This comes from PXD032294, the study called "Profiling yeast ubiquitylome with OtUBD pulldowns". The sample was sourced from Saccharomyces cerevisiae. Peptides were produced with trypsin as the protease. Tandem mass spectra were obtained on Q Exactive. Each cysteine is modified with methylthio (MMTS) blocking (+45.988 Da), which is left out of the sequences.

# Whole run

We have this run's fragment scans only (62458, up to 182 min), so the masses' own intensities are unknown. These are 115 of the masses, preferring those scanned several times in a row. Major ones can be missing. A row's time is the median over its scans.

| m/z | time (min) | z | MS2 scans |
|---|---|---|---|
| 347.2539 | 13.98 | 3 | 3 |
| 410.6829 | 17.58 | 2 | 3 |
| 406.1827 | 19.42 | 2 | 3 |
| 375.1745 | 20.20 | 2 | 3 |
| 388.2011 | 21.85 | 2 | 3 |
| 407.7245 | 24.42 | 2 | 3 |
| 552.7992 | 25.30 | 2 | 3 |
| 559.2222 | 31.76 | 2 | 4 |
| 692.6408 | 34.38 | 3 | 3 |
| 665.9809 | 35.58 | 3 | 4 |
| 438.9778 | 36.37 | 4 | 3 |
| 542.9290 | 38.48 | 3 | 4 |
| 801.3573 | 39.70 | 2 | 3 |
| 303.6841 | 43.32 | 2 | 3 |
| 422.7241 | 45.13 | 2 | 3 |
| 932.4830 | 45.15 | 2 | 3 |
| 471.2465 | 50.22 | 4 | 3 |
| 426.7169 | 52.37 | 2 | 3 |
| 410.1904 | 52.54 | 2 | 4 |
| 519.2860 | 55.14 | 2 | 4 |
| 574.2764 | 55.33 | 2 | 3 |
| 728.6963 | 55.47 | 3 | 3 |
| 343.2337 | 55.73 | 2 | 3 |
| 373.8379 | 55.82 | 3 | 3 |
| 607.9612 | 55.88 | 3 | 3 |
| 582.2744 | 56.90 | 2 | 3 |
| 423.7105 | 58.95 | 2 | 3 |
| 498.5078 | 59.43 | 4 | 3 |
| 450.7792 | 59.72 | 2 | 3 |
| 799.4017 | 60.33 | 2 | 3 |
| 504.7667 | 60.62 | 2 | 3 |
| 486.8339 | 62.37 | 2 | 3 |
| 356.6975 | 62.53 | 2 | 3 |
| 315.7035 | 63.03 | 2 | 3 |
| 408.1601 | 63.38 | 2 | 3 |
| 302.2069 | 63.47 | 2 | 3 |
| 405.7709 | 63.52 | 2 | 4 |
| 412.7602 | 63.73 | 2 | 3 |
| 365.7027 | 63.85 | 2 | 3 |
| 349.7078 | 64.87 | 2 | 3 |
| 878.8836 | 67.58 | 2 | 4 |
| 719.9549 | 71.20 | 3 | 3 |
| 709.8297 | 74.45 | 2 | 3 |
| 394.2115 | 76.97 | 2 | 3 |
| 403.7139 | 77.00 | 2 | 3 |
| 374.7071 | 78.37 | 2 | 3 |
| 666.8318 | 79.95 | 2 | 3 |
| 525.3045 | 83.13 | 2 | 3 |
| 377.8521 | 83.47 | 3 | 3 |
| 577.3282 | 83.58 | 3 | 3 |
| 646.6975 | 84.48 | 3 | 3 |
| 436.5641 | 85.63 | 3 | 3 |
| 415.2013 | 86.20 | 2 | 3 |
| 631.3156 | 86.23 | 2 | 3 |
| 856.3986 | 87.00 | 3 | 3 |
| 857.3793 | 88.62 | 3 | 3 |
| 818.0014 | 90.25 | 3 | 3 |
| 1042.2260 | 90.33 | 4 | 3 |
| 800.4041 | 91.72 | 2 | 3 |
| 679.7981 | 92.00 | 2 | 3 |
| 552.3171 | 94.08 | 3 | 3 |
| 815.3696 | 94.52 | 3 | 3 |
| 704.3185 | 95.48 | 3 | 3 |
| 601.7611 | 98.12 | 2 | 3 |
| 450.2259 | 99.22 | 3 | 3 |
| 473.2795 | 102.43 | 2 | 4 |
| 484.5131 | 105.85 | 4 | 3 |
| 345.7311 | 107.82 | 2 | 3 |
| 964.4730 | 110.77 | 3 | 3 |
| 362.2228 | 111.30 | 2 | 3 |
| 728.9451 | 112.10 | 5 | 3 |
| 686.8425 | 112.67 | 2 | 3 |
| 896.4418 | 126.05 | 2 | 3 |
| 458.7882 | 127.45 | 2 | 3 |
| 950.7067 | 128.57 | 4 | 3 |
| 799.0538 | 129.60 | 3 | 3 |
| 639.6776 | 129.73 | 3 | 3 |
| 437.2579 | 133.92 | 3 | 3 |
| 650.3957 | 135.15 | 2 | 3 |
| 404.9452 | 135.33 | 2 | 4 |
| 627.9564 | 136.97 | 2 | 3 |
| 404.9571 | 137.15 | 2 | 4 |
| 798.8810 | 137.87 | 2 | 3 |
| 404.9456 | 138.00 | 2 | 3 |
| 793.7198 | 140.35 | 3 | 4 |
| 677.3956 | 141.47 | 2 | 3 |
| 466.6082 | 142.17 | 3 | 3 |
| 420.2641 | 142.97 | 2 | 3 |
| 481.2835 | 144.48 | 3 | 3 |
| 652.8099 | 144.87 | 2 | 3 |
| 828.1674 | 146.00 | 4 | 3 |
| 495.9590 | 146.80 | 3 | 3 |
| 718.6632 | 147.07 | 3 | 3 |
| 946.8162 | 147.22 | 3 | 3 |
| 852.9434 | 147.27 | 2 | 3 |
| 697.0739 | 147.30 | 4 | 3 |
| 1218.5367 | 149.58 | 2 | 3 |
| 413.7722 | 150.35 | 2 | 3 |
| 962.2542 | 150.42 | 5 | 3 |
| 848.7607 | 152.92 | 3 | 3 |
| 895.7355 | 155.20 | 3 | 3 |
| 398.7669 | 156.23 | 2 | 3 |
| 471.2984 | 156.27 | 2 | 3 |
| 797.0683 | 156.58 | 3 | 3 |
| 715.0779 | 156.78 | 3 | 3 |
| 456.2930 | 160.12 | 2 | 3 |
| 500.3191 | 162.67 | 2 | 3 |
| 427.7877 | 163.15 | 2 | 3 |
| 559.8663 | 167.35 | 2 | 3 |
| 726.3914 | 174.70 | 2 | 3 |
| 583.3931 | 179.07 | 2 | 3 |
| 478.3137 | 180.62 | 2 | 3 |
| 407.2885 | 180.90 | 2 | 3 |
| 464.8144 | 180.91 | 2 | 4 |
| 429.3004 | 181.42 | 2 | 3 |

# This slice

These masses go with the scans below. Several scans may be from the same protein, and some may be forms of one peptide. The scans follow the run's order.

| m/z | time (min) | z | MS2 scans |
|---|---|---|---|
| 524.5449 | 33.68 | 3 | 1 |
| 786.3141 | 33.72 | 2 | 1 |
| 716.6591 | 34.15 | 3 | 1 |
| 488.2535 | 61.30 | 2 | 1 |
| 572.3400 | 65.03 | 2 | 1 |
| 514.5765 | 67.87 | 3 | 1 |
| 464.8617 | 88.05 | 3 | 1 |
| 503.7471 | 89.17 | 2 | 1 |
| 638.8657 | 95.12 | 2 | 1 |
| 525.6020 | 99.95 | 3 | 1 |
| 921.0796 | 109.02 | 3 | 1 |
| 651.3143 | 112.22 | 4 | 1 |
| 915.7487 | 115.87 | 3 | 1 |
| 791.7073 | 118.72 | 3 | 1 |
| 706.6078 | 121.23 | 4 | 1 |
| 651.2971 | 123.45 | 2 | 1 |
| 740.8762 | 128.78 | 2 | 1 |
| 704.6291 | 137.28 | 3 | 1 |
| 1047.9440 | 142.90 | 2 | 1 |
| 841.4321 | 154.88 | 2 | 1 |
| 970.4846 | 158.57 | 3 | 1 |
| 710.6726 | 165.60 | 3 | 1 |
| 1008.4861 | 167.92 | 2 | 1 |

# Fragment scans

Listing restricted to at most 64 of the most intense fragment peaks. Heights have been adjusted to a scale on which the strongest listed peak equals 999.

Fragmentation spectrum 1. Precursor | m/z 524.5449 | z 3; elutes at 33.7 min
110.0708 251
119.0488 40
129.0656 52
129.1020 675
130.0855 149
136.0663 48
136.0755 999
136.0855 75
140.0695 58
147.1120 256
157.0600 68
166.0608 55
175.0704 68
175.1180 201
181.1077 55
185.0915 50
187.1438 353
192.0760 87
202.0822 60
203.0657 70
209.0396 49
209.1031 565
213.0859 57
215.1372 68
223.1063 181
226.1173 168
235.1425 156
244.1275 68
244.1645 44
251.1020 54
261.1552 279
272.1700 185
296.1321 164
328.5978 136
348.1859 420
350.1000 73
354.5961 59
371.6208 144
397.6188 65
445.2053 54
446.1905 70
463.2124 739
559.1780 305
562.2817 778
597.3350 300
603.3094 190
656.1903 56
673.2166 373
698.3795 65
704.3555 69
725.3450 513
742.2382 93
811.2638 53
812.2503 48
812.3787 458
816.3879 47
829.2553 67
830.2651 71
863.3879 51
Leading candidate: AHSCNNSSYVDSNK - high, 99%
Ion assignments: y(1) (147.11) | y(2) (261.16) | y(3) (348.19) | y(4) (463.21) | y(5) (562.28) | y(6) (725.35) | y(7) (812.38) | b(2) (209.10) | b(3) (296.13) | b(5) (559.18) | b(6) (673.22) | y(1)-H2O (129.10) | y(1)-NH3 (130.09) | y(2)-NH3 (244.13) | y(4)-H2O (445.21) | y(4)-NH3 (446.19) | y(4)-H2O 2+ (223.11) | b(6)-NH3 (656.19) | b(6)-NH3 2+ (328.60) | b(7)-H2O (742.24) | b(7)-H2O 2+ (371.62) | b(8)-NH3 (830.27) | a(2) (181.11) | internal SS-H2O (157.06) | internal SS (175.07) | internal NS (202.08) | internal DS (203.07) | internal SY (251.10) | imm. H (110.07) | imm. Y (136.08)

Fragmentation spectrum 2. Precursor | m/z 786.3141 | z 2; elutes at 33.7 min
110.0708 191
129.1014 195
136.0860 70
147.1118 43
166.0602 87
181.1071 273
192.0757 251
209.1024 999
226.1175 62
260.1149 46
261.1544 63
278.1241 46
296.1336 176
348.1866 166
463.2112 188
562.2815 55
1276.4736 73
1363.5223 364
Same neutral mass as scan 1, in a different charge state and at about the same time. Recurring here: scan 1's b(2), b(3), y(1), y(2), y(3), y(4) and y(5).
Leading candidate: AHSCNNSSYVDSNK - high, 99%
Ion assignments: y(1) (147.11) | y(2) (261.15) | y(3) (348.19) | y(4) (463.21) | y(5) (562.28) | y(11) (1276.47) | y(12) (1363.52) | b(2) (209.10) | b(3) (296.13) | y(1)-H2O (129.10) | b(3)-H2O (278.12) | a(2) (181.11) | imm. H (110.07)

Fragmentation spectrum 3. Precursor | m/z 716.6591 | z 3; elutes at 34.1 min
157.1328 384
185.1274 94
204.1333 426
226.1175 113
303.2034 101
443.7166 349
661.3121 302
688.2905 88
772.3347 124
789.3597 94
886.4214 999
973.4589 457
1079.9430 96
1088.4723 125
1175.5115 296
Leading candidate: ALKQDSNDTSDSPQDDQVGK - fairly high, 90%
Ion assignments: y(2) (204.13) | y(3) (303.20) | y(6) (661.31) | y(7) (789.36) | y(8) (886.42) | y(8) 2+ (443.72) | y(10) (1088.47) | b(2) (185.13) | b(9) (973.46) | b(11) (1175.51) | y(7)-NH3 (772.33) | a(2) (157.13) | internal PQ (226.12)

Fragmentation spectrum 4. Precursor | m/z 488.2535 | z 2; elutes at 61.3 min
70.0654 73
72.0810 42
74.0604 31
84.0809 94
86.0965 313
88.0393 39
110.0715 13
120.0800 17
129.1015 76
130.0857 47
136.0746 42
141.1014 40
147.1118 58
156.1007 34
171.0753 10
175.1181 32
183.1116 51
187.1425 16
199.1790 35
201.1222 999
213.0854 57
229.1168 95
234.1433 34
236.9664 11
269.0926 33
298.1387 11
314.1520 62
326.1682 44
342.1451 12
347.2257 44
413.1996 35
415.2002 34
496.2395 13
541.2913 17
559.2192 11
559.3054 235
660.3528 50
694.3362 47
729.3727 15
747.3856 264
Leading candidate: DISTPDLSK - high, 99%
Ion assignments: y(1) (147.11) | y(2) (234.14) | y(3) (347.23) | y(5) (559.31) | y(6) (660.35) | y(7) (747.39) | b(2) (229.12) | y(1)-H2O (129.10) | y(1)-NH3 (130.09) | y(5)-H2O (541.29) | y(7)-H2O (729.37) | b(3)-H2O (298.14) | b(5)-H2O (496.24) | a(1) (88.04) | a(2) (201.12) | internal PD (213.09) | internal PDL (326.17) | internal PDLS (413.20) | imm. P (70.07) | imm. T (74.06) | imm. K-NH3 (84.08) | imm. L/I (86.10)

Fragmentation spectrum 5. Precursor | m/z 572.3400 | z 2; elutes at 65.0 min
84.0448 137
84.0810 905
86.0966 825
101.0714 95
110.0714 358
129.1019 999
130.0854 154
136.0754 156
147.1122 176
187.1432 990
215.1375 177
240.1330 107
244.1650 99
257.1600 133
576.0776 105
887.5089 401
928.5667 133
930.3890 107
Leading candidate: KQISLEGLQK - low, 60%
Ion assignments: y(1) (147.11) | y(8) (887.51) | b(2) (257.16) | y(1)-H2O (129.10) | y(1)-NH3 (130.09) | b(2)-NH3 (240.13) | imm. E-H2O (84.04) | imm. K-NH3 (84.08) | imm. L/I (86.10) | imm. Q (101.07)

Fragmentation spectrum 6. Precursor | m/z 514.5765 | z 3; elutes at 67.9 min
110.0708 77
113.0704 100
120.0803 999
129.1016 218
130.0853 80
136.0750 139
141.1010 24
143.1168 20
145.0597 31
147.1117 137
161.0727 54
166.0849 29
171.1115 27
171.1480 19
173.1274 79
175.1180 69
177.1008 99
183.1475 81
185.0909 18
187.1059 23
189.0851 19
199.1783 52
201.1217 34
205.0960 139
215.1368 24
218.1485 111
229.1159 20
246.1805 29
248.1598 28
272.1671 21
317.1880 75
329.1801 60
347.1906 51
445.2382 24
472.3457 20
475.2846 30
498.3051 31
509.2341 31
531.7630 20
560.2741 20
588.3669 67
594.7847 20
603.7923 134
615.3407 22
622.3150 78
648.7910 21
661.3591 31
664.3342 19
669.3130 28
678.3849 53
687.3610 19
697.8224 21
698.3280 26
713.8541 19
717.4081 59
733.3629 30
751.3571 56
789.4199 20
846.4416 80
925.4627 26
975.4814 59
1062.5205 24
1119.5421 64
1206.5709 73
Leading candidate: FGMSGSEEELKEAK - high, 99%
Ion assignments: y(1) (147.11) | y(2) (218.15) | y(3) (347.19) | y(4) (475.28) | y(5) (588.37) | y(6) (717.41) | y(7) (846.44) | y(8) (975.48) | y(9) (1062.52) | y(9) 2+ (531.76) | y(10) (1119.54) | y(10) 2+ (560.27) | y(11) (1206.57) | y(11) 2+ (603.79) | y(12) 2+ (669.31) | y(13) 2+ (697.82) | b(2) (205.10) | y(1)-H2O (129.10) | y(1)-NH3 (130.09) | y(2)-NH3 (201.12) | y(3)-H2O (329.18) | y(11)-H2O 2+ (594.78) | a(2) (177.10) | internal SG (145.06) | imm. F (120.08) | y(13) 2+ isotope (698.33)

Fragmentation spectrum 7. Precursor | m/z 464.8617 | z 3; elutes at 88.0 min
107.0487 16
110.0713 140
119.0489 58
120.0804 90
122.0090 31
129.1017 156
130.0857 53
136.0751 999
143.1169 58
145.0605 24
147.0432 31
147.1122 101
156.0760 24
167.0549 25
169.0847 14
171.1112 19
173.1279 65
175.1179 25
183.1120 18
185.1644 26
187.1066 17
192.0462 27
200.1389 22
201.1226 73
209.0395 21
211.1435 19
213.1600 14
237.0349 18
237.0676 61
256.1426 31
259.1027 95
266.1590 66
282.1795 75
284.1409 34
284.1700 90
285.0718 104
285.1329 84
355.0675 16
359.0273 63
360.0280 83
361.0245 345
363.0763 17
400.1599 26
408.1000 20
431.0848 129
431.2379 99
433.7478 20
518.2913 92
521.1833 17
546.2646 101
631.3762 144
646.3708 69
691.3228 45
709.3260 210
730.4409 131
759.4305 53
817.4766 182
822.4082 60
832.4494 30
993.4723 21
Leading candidate: YCSGNIYDFHK - high, 99%
Ion assignments: y(1) (147.11) | y(2) (284.17) | y(3) (431.24) | y(4) (546.26) | y(5) (709.33) | y(6) (822.41) | y(8) (993.47) | y(1)-H2O (129.10) | y(1)-NH3 (130.09) | y(2)-H2O (266.16) | a(2) (285.07) | internal SG (145.06) | internal CS-CO (209.04) | internal CS (237.03) | internal SGN (259.10) | internal FH (285.13) | internal DFH (400.16) | internal CSGN (408.10) | imm. H (110.07) | imm. F (120.08) | imm. Y (136.08)
Further peaks fit a co-eluting peptide: ISVIETIR/2 at m/z 465.79, with y(1) (175.12) | b(2) (201.12) | y(4) (518.29) | y(5) (631.38) | y(6) (730.44) | y(7) (817.48)

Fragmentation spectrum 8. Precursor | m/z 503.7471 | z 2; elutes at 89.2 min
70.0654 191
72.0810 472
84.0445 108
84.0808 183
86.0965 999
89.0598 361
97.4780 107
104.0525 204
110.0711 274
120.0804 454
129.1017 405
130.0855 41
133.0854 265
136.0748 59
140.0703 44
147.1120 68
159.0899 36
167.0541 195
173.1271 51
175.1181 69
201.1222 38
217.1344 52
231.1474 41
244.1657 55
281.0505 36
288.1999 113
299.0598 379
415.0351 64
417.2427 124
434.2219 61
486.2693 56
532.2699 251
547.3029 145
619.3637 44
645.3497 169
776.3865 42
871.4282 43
Leading candidate: ETMIDELR - high, 99%
Ion assignments: y(1) (175.12) | y(2) (288.20) | y(3) (417.24) | y(4) (532.27) | y(5) (645.35) | y(6) (776.39) | imm. E-H2O (84.04) | imm. L/I (86.10) | imm. M (104.05)

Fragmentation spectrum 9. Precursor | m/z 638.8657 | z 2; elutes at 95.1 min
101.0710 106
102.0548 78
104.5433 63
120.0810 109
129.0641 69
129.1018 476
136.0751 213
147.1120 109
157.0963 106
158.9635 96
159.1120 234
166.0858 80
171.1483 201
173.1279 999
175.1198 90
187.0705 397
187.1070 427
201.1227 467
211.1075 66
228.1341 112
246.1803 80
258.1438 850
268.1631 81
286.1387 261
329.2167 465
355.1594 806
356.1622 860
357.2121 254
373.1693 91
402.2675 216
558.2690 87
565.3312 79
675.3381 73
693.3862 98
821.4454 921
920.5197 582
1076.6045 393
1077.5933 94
Leading candidate: SIGVVGAGAYGVVK - high, 99%
Ion assignments: y(1) (147.11) | y(2) (246.18) | y(4) (402.27) | y(5) (565.33) | y(7) (693.39) | y(9) (821.45) | y(10) (920.52) | y(12) (1076.60) | b(2) (201.12) | b(3) (258.14) | b(4) (357.21) | y(1)-H2O (129.10) | a(2) (173.13) | a(4) (329.22) | internal GA-CO (101.07) | internal GA (129.06) | internal GV (157.10) | internal VGA (228.13) | imm. Y (136.08)

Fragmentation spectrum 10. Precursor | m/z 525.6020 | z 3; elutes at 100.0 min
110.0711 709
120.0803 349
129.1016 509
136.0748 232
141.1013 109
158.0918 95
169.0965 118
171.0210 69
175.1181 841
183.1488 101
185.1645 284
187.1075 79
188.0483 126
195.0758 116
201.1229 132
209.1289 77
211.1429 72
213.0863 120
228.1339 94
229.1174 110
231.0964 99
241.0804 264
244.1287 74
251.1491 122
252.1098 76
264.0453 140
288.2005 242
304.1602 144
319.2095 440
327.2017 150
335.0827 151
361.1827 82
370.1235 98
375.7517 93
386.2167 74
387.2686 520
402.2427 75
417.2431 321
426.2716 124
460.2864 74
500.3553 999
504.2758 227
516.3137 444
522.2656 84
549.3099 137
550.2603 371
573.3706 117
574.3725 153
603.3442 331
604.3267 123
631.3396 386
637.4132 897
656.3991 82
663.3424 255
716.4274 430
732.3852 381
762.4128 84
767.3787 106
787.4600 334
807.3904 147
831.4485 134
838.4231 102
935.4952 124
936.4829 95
Leading candidate: EEELDKVTDVIER - high, 99%
Ion assignments: y(1) (175.12) | y(2) (304.16) | y(3) (417.24) | y(3) 2+ (209.13) | y(4) (516.31) | y(5) (631.34) | y(6) (732.39) | y(7) (831.45) | y(1)-NH3 (158.09) | b(2)-H2O (241.08) | b(3)-H2O (370.12) | a(2) (231.10)

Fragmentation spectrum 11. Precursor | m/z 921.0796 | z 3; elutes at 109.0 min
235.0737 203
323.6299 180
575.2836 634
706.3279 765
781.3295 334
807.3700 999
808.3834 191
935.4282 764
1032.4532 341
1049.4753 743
Leading candidate: M[Oxidation]SADFGRPSLDYENLNQTMSQANR - fairly high, 90%
Ion assignments: y(5) (575.28) | y(6) (706.33) | y(7) (807.37) | y(8) (935.43) | y(9) (1049.48) | b(2) (235.07) | b(7) (781.33) | y(9)-NH3 (1032.45)

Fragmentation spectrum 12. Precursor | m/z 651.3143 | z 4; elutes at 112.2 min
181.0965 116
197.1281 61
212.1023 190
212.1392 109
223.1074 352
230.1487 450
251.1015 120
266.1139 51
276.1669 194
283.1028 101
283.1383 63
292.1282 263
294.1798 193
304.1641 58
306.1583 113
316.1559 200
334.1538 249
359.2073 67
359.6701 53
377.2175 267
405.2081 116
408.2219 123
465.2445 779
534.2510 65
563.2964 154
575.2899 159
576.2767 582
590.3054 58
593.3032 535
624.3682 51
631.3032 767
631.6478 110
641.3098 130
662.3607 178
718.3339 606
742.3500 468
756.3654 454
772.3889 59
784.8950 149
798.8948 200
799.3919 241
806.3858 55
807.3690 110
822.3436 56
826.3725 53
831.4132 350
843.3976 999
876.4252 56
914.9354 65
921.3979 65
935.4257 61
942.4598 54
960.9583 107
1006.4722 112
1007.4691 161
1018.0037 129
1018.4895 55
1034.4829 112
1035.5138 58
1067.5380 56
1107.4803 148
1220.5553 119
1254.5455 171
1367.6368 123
Leading candidate: TKFWVESEGPHANLYSYQGNFK - high, 99%
Ion assignments: y(2) (294.18) | y(3) (408.22) | y(4) (465.24) | y(5) (593.30) | y(6) (756.37) | y(7) (843.40) | b(2) (230.15) | b(3) (377.22) | b(4) (563.30) | b(5) (662.36) | b(13) 2+ (742.35) | b(14) 2+ (798.89) | y(5)-NH3 (576.28) | y(7)-NH3 (826.37) | b(2)-H2O (212.14) | b(3)-H2O (359.21) | b(16)-H2O 2+ (914.94) | internal YS-CO (223.11) | internal YS (251.10) | internal YQ (292.13) | internal FW-CO (306.16) | internal FW (334.15) | b(14) 2+ isotope (799.39)

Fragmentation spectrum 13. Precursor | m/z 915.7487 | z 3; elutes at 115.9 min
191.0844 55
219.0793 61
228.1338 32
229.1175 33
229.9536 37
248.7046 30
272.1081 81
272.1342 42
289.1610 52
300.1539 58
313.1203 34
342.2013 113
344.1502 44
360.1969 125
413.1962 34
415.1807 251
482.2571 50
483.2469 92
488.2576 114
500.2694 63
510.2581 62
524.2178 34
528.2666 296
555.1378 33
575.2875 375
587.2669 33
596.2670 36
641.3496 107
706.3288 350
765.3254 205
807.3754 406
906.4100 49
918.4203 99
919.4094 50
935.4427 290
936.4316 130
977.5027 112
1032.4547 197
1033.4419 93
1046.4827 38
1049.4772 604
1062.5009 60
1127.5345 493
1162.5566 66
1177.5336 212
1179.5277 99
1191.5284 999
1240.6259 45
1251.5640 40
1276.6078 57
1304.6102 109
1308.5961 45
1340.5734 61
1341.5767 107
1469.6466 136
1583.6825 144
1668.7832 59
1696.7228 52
Relative to scan 11, this peptide measures about 15.99 Da lighter. The peaks in common include scan 11's y(5), y(6), y(7), y(8) and y(9). Moved by the same mass: that scan's b(2) to 219.08, b(7) to 765.33.
Leading candidate: MSADFGRPSLDYENLNQTMSQANR - high, 99%
Ion assignments: y(2) (289.16) | y(3) (360.20) | y(4) (488.26) | y(5) (575.29) | y(6) (706.33) | y(7) (807.38) | y(8) (935.44) | y(9) (1049.48) | y(10) (1162.56) | y(11) (1276.61) | b(2) (219.08) | b(7) (765.33) | b(10) (1062.50) | b(11) (1177.53) | b(12) (1340.57) | b(13) (1469.65) | b(14) (1583.68) | y(2)-NH3 (272.13) | y(8)-NH3 (918.42) | y(9)-NH3 (1032.45) | b(3)-H2O (272.11) | a(2) (191.08) | internal NL (228.13) | internal LD (229.12)

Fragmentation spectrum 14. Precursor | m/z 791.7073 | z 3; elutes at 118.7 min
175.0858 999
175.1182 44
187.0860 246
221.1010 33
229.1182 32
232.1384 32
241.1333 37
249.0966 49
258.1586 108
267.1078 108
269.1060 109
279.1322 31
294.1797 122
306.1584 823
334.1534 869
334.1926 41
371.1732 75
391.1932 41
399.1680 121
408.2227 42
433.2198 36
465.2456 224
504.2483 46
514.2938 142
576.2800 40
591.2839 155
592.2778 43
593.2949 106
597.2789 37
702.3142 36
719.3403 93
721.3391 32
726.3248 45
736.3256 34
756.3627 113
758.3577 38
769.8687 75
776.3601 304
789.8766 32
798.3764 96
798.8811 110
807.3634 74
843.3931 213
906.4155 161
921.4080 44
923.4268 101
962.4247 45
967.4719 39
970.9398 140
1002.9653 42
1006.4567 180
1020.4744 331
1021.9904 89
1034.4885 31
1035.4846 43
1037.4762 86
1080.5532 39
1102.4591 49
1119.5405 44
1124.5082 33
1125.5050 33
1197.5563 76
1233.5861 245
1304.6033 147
Relative to scan 12, the neutral mass is about 229.13 Da lighter. Shared peaks include that scan's y(2), y(3), y(4), y(5), y(6) and y(7).
Leading candidate: FWVESEGPHANLYSYQGNFK - fairly high, 90%
Ion assignments: y(2) (294.18) | y(3) (408.22) | y(4) (465.25) | y(5) (593.29) | y(6) (756.36) | y(7) (843.39) | y(8) (1006.46) | y(9) (1119.54) | y(10) (1233.59) | y(11) (1304.60) | y(12) 2+ (721.34) | y(13) 2+ (769.87) | y(14) 2+ (798.38) | y(16) 2+ (906.42) | y(17) 2+ (970.94) | y(18) 2+ (1020.47) | b(2) (334.15) | b(3) (433.22) | y(3)-NH3 (391.19) | y(5)-NH3 (576.28) | y(14)-NH3 2+ (789.88) | y(17)-NH3 2+ (962.42) | a(2) (306.16) | internal VE (229.12) | y(14) 2+ isotope (798.88)

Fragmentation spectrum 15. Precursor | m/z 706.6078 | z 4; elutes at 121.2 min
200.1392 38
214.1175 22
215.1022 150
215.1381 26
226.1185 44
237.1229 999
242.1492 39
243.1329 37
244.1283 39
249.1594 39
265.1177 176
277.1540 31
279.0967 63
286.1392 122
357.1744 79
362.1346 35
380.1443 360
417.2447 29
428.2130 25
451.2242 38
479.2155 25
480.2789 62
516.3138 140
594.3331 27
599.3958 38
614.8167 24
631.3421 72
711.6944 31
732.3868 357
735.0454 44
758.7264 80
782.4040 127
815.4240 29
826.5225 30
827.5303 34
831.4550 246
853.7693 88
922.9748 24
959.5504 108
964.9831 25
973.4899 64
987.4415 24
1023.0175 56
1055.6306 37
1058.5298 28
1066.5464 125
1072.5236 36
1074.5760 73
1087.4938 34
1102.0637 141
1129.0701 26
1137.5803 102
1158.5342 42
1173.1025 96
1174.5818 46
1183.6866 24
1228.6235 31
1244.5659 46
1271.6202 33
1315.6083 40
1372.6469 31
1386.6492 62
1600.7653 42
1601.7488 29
Against scan 10, this peptide measures about 1248.62 Da heavier. Recurring here: scan 10's y(3), y(4), y(5), y(6) and y(7).
Leading candidate: TYDVAAASVTNREEELDKVTDVIER - high, 99%
Ion assignments: y(3) (417.24) | y(4) (516.31) | y(5) (631.34) | y(6) (732.39) | y(7) (831.46) | y(8) (959.55) | y(8) 2+ (480.28) | y(9) (1074.58) | y(10) 2+ (594.33) | y(15) 2+ (922.97) | y(16) 2+ (973.49) | y(17) 2+ (1023.02) | y(18) 2+ (1066.55) | y(19) 2+ (1102.06) | y(19) 3+ (735.05) | y(20) 2+ (1137.58) | y(20) 3+ (758.73) | y(21) 2+ (1173.10) | y(21) 3+ (782.40) | y(22) 3+ (815.42) | y(23) 3+ (853.77) | b(2) (265.12) | b(3) (380.14) | b(4) (479.22) | y(16)-NH3 2+ (964.98) | y(20)-NH3 2+ (1129.07) | y(23)-NH3 2+ (1271.62) | b(3)-H2O (362.13) | a(2) (237.12) | internal AAA (214.12) | internal DV (215.10) | internal EL-CO (215.14) | internal VAA (242.15) | internal EL (243.13) | internal DK (244.13) | internal YD (279.10) | internal DVA (286.14) | internal DVAA (357.17)

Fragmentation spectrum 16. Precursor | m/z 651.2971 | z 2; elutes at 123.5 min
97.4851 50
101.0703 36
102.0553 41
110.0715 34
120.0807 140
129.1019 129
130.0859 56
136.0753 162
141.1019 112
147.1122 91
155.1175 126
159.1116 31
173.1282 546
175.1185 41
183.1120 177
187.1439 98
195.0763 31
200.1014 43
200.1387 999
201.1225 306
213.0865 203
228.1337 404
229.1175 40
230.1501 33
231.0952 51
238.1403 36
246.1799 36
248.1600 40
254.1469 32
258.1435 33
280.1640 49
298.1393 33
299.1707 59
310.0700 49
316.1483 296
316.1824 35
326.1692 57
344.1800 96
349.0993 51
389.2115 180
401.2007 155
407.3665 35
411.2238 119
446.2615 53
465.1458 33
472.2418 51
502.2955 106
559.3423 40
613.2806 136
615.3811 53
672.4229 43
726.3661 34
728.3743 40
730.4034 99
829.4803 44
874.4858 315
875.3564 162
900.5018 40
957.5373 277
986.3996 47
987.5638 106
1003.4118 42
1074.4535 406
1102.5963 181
Leading candidate: NIAQCLSDYTK - high, 99%
Ion assignments: y(1) (147.11) | y(2) (248.16) | y(3) (411.22) | y(5) (613.28) | y(6) (726.37) | y(7) (875.36) | y(8) (1003.41) | y(9) (1074.45) | b(2) (228.13) | b(3) (299.17) | y(1)-H2O (129.10) | y(1)-NH3 (130.09) | y(2)-H2O (230.15) | y(5)-H2O 2+ (298.14) | y(8)-NH3 (986.40) | a(2) (200.14) | internal AQC (349.10) | internal CLSD (465.15) | imm. Q (101.07) | imm. Y (136.08)
Further peaks fit a co-eluting peptide: SLDLDSIIAEVK/2 at m/z 651.86, with b(2) (201.12) | y(2) (246.18) | b(3) (316.15) | y(4) (446.26) | y(5) (559.34) | y(6) (672.42) | y(8) (874.49) | y(9) (987.56) | y(10) (1102.60)

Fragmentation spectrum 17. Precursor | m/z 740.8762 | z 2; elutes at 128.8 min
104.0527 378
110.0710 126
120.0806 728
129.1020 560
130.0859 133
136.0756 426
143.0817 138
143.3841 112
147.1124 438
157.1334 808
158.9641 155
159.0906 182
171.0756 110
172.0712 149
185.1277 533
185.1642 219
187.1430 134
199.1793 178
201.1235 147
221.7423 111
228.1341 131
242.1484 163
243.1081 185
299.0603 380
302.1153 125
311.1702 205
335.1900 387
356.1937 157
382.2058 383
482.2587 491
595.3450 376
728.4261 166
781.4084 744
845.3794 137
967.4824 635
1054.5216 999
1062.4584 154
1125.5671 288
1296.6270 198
Leading candidate: LAGNASWGEIFSTK - medium, 75%; else LAGNASWGELFSTK - very low, 25%
The sequence fits with Ile and with Leu.
Ion assignments for the leading candidate: y(1) (147.11) | y(3) (335.19) | y(4) (482.26) | y(5) (595.35) | y(7) (781.41) | y(8) (967.48) | y(9) (1054.52) | y(10) (1125.57) | y(12) (1296.63) | b(2) (185.13) | b(3) (242.15) | b(4) (356.19) | y(1)-H2O (129.10) | y(1)-NH3 (130.09) | y(7)-H2O 2+ (382.21) | a(2) (157.13) | internal GN (172.07) | internal AGN (243.11) | imm. F (120.08) | imm. W (159.09)

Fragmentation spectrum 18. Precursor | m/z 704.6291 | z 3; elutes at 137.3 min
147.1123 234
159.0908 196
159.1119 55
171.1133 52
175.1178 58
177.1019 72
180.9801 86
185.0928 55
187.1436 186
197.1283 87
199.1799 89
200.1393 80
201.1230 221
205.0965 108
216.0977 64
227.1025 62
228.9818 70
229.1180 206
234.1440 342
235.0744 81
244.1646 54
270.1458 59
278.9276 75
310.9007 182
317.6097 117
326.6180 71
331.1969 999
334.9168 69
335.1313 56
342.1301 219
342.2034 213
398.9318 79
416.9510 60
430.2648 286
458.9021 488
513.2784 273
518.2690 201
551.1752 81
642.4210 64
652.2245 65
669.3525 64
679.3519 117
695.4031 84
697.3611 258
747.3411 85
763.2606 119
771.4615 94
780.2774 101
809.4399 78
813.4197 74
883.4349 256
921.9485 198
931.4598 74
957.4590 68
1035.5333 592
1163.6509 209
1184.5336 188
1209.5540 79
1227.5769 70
Leading candidate: SM[Oxidation]SDNTQFCPEDLTFVSK at M+1 - high, 98%
Ion assignments: y(1) (147.11) | y(2) (234.14) | y(7) (809.44) | y(9) (1035.53) | y(9) 2+ (518.27) | y(10) (1184.53) | b(2) (235.07) | b(5) (551.18) | b(6) (652.22) | b(7) (780.28) | b(7)-NH3 (763.26) | internal PED (342.13)

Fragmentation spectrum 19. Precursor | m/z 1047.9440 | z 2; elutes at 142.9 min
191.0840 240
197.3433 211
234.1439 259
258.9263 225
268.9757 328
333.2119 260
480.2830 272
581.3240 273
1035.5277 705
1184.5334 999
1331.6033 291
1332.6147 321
Leading candidate: SMSDNTQFCPEDLTFVSK - fairly high, 90%
Ion assignments: y(2) (234.14) | y(3) (333.21) | y(4) (480.28) | y(5) (581.32) | y(9) (1035.53) | y(10) (1184.53) | y(11) (1331.60) | a(2) (191.08) | y(11) isotope (1332.61)

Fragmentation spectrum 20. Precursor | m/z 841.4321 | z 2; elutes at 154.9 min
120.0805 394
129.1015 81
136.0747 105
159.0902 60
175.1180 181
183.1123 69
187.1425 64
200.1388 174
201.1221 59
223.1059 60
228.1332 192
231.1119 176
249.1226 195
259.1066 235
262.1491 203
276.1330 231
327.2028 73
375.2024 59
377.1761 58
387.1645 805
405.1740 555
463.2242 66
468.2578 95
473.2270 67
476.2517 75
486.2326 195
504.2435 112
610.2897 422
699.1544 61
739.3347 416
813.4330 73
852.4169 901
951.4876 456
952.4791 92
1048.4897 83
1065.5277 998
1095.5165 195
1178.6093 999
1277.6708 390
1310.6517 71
Leading candidate: EFQVLNVLEFNSSR - high, 99%
Ion assignments: y(1) (175.12) | y(2) (262.15) | y(4) (463.22) | y(5) (610.29) | y(6) (739.33) | y(7) (852.42) | y(8) (951.49) | y(8) 2+ (476.25) | y(9) (1065.53) | y(10) (1178.61) | y(11) (1277.67) | b(3) (405.17) | b(4) (504.24) | y(9)-NH3 (1048.49) | b(2)-H2O (259.11) | b(3)-H2O (387.16) | b(4)-H2O (486.23) | a(2) (249.12) | a(3) (377.18) | internal QV-CO (200.14) | internal QV (228.13) | internal FQ (276.13) | internal VLN (327.20) | internal FQV (375.20) | imm. F (120.08)

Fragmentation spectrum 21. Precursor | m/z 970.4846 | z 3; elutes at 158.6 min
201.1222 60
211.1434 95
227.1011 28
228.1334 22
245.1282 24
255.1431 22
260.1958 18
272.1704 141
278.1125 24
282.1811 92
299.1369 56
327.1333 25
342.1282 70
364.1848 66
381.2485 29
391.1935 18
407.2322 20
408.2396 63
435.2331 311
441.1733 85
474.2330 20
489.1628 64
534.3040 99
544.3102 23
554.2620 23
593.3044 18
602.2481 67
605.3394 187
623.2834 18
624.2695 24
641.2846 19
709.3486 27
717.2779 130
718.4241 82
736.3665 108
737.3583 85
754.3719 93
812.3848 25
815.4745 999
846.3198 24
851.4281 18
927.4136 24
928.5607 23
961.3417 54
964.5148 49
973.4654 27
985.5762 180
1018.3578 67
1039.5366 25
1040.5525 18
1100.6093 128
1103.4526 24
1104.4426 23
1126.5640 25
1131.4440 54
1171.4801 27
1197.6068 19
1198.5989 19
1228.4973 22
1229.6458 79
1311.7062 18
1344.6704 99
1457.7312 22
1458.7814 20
Leading candidate: TVYYNLPLPEDM[Oxidation]LDEDGLPLAVYPR - high, 99%
Ion assignments: y(2) (272.17) | y(3) (435.23) | y(4) (534.30) | y(5) (605.34) | y(6) (718.42) | y(7) (815.47) | y(7) 2+ (408.24) | y(8) (928.56) | y(9) (985.58) | y(10) (1100.61) | y(11) (1229.65) | y(12) (1344.67) | y(17) 2+ (973.47) | b(2) (201.12) | b(3) (364.18) | b(5) (641.28) | b(6) (754.37) | b(7) (851.43) | b(8) (964.51) | y(2)-NH3 (255.14) | y(20)-NH3 2+ (1126.56) | b(5)-H2O (623.28) | b(5)-NH3 (624.27) | b(6)-H2O (736.37) | b(6)-NH3 (737.36) | internal LP (211.14) | internal PE (227.10) | internal NL (228.13) | internal YN (278.11) | internal PLA (282.18) | internal YY-CO (299.14) | internal YY (327.13) | internal PED (342.13) | internal GLPL (381.25) | internal YNL (391.19) | internal YYN (441.17) | internal PEDM[Oxidation] (489.16) | internal PLAVY (544.31) | internal YYNL (554.26) | internal PEDM[Oxidation]L (602.25) | internal PEDM[Oxidation]LD (717.28)

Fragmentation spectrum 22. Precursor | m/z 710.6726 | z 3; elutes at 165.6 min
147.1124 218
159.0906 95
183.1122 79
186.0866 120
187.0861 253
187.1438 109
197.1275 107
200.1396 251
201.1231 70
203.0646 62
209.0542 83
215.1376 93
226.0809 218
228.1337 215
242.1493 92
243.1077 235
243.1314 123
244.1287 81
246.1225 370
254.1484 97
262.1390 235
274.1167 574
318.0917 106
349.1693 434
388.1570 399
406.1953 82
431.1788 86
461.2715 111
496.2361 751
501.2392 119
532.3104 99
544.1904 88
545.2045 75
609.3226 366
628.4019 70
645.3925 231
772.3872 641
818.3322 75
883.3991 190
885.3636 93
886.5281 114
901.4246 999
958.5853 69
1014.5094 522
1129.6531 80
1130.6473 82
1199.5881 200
Leading candidate: SWNISDDLGQIEYIFSDK - high, 99%
Ion assignments: y(1) (147.11) | y(2) (262.14) | y(3) (349.17) | y(4) (496.24) | y(5) (609.32) | y(6) (772.39) | y(7) (901.42) | y(8) (1014.51) | y(10) (1199.59) | b(2) (274.12) | b(3) (388.16) | b(4) (501.24) | b(7) (818.33) | y(2)-H2O (244.13) | a(2) (246.12) | internal IS-H2O (183.11) | internal GQ (186.09) | internal NI-CO (200.14) | internal IS (201.12) | internal SD (203.06) | internal IE-CO (215.14) | internal NI (228.13) | internal QI (242.15) | internal IE (243.13) | internal SDD (318.09) | internal IEY (406.20) | imm. W (159.09)
Further peaks fit a co-eluting peptide: NQPESDDVLTAALQLASNLK/3 at m/z 709.70, with b(2) (243.11) | y(4) (461.27) | y(6) (645.39) | y(8) (886.53) | y(11) (1129.65)

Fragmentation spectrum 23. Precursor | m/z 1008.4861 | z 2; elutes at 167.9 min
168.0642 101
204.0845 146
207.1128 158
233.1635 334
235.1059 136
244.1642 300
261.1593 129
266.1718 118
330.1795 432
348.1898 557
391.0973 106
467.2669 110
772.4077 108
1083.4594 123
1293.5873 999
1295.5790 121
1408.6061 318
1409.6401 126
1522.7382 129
Leading candidate: LFSFLDPLNYGNICEPK - fairly high, 90%
Ion assignments: y(2) (244.16) | y(9) (1083.46) | y(11) (1293.59) | y(12) (1408.61) | b(2) (261.16) | b(3) (348.19) | b(3)-H2O (330.18) | a(2) (233.16) | internal FS-CO (207.11) | internal FS (235.11)

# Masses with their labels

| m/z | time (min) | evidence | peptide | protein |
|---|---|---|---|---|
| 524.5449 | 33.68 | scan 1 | AHSCNNSSYVDSNK | NCE102 |
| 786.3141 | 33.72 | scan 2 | AHSCNNSSYVDSNK | NCE102 |
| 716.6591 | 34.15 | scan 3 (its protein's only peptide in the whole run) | ALKQDSNDTSDSPQDDQVGK | ANY1 (rests on one peptide) |
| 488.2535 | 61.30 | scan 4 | DISTPDLSK | DNF2 |
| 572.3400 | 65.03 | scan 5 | KQISLEGLQK (uncertain) | YET1, if the peptide is right |
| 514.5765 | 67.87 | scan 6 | FGMSGSEEELKEAK | DNF2 |
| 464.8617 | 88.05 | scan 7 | YCSGNIYDFHK | NUP192 |
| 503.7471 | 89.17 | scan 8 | ETMIDELR | DNF2 |
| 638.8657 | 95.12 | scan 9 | SIGVVGAGAYGVVK | HAL5 |
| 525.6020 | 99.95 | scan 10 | EEELDKVTDVIER | DNF2 |
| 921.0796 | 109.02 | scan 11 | M[Oxidation]SADFGRPSLDYENLNQTMSQANR | DNF2 |
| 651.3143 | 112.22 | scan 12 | TKFWVESEGPHANLYSYQGNFK | DNF2 |
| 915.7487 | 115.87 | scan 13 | MSADFGRPSLDYENLNQTMSQANR | DNF2 |
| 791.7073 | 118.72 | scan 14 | FWVESEGPHANLYSYQGNFK | DNF2 |
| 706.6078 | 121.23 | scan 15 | TYDVAAASVTNREEELDKVTDVIER | DNF2 |
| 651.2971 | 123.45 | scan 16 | NIAQCLSDYTK | NUP192 |
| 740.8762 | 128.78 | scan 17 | LAGNASWGEIFSTK (I or L uncertain) | HXT4 (or a close relative) |
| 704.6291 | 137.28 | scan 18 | SM[Oxidation]SDNTQFCPEDLTFVSK at M+1 | DNF2 |
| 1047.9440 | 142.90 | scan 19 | SMSDNTQFCPEDLTFVSK | DNF2 |
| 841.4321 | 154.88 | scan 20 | EFQVLNVLEFNSSR | DNF2 |
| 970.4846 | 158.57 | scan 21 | TVYYNLPLPEDM[Oxidation]LDEDGLPLAVYPR | DNF2 |
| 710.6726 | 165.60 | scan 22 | SWNISDDLGQIEYIFSDK | DNF2 |
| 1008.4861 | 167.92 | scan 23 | LFSFLDPLNYGNICEPK | NUP192 |

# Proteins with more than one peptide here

- Scans 4, 6, 8, 10, 11, 12, 13, 14, 15, 18, 19, 20, 21 and 22: 12 peptides of Phospholipid-transporting ATPase DNF2 (DNF2, Q12675). These scans cover residues 67-75, 207-231, 395-418, 510-531, 696-713, 769-794, 878-891, 972-996 and 1088-1101 of its 1612 residues.
- Scans 7, 16 and 23: 3 peptides of Nucleoporin NUP192 (NUP192, P47054). These scans cover residues 557-567, 1194-1210 and 1231-1241 of its 1683 residues.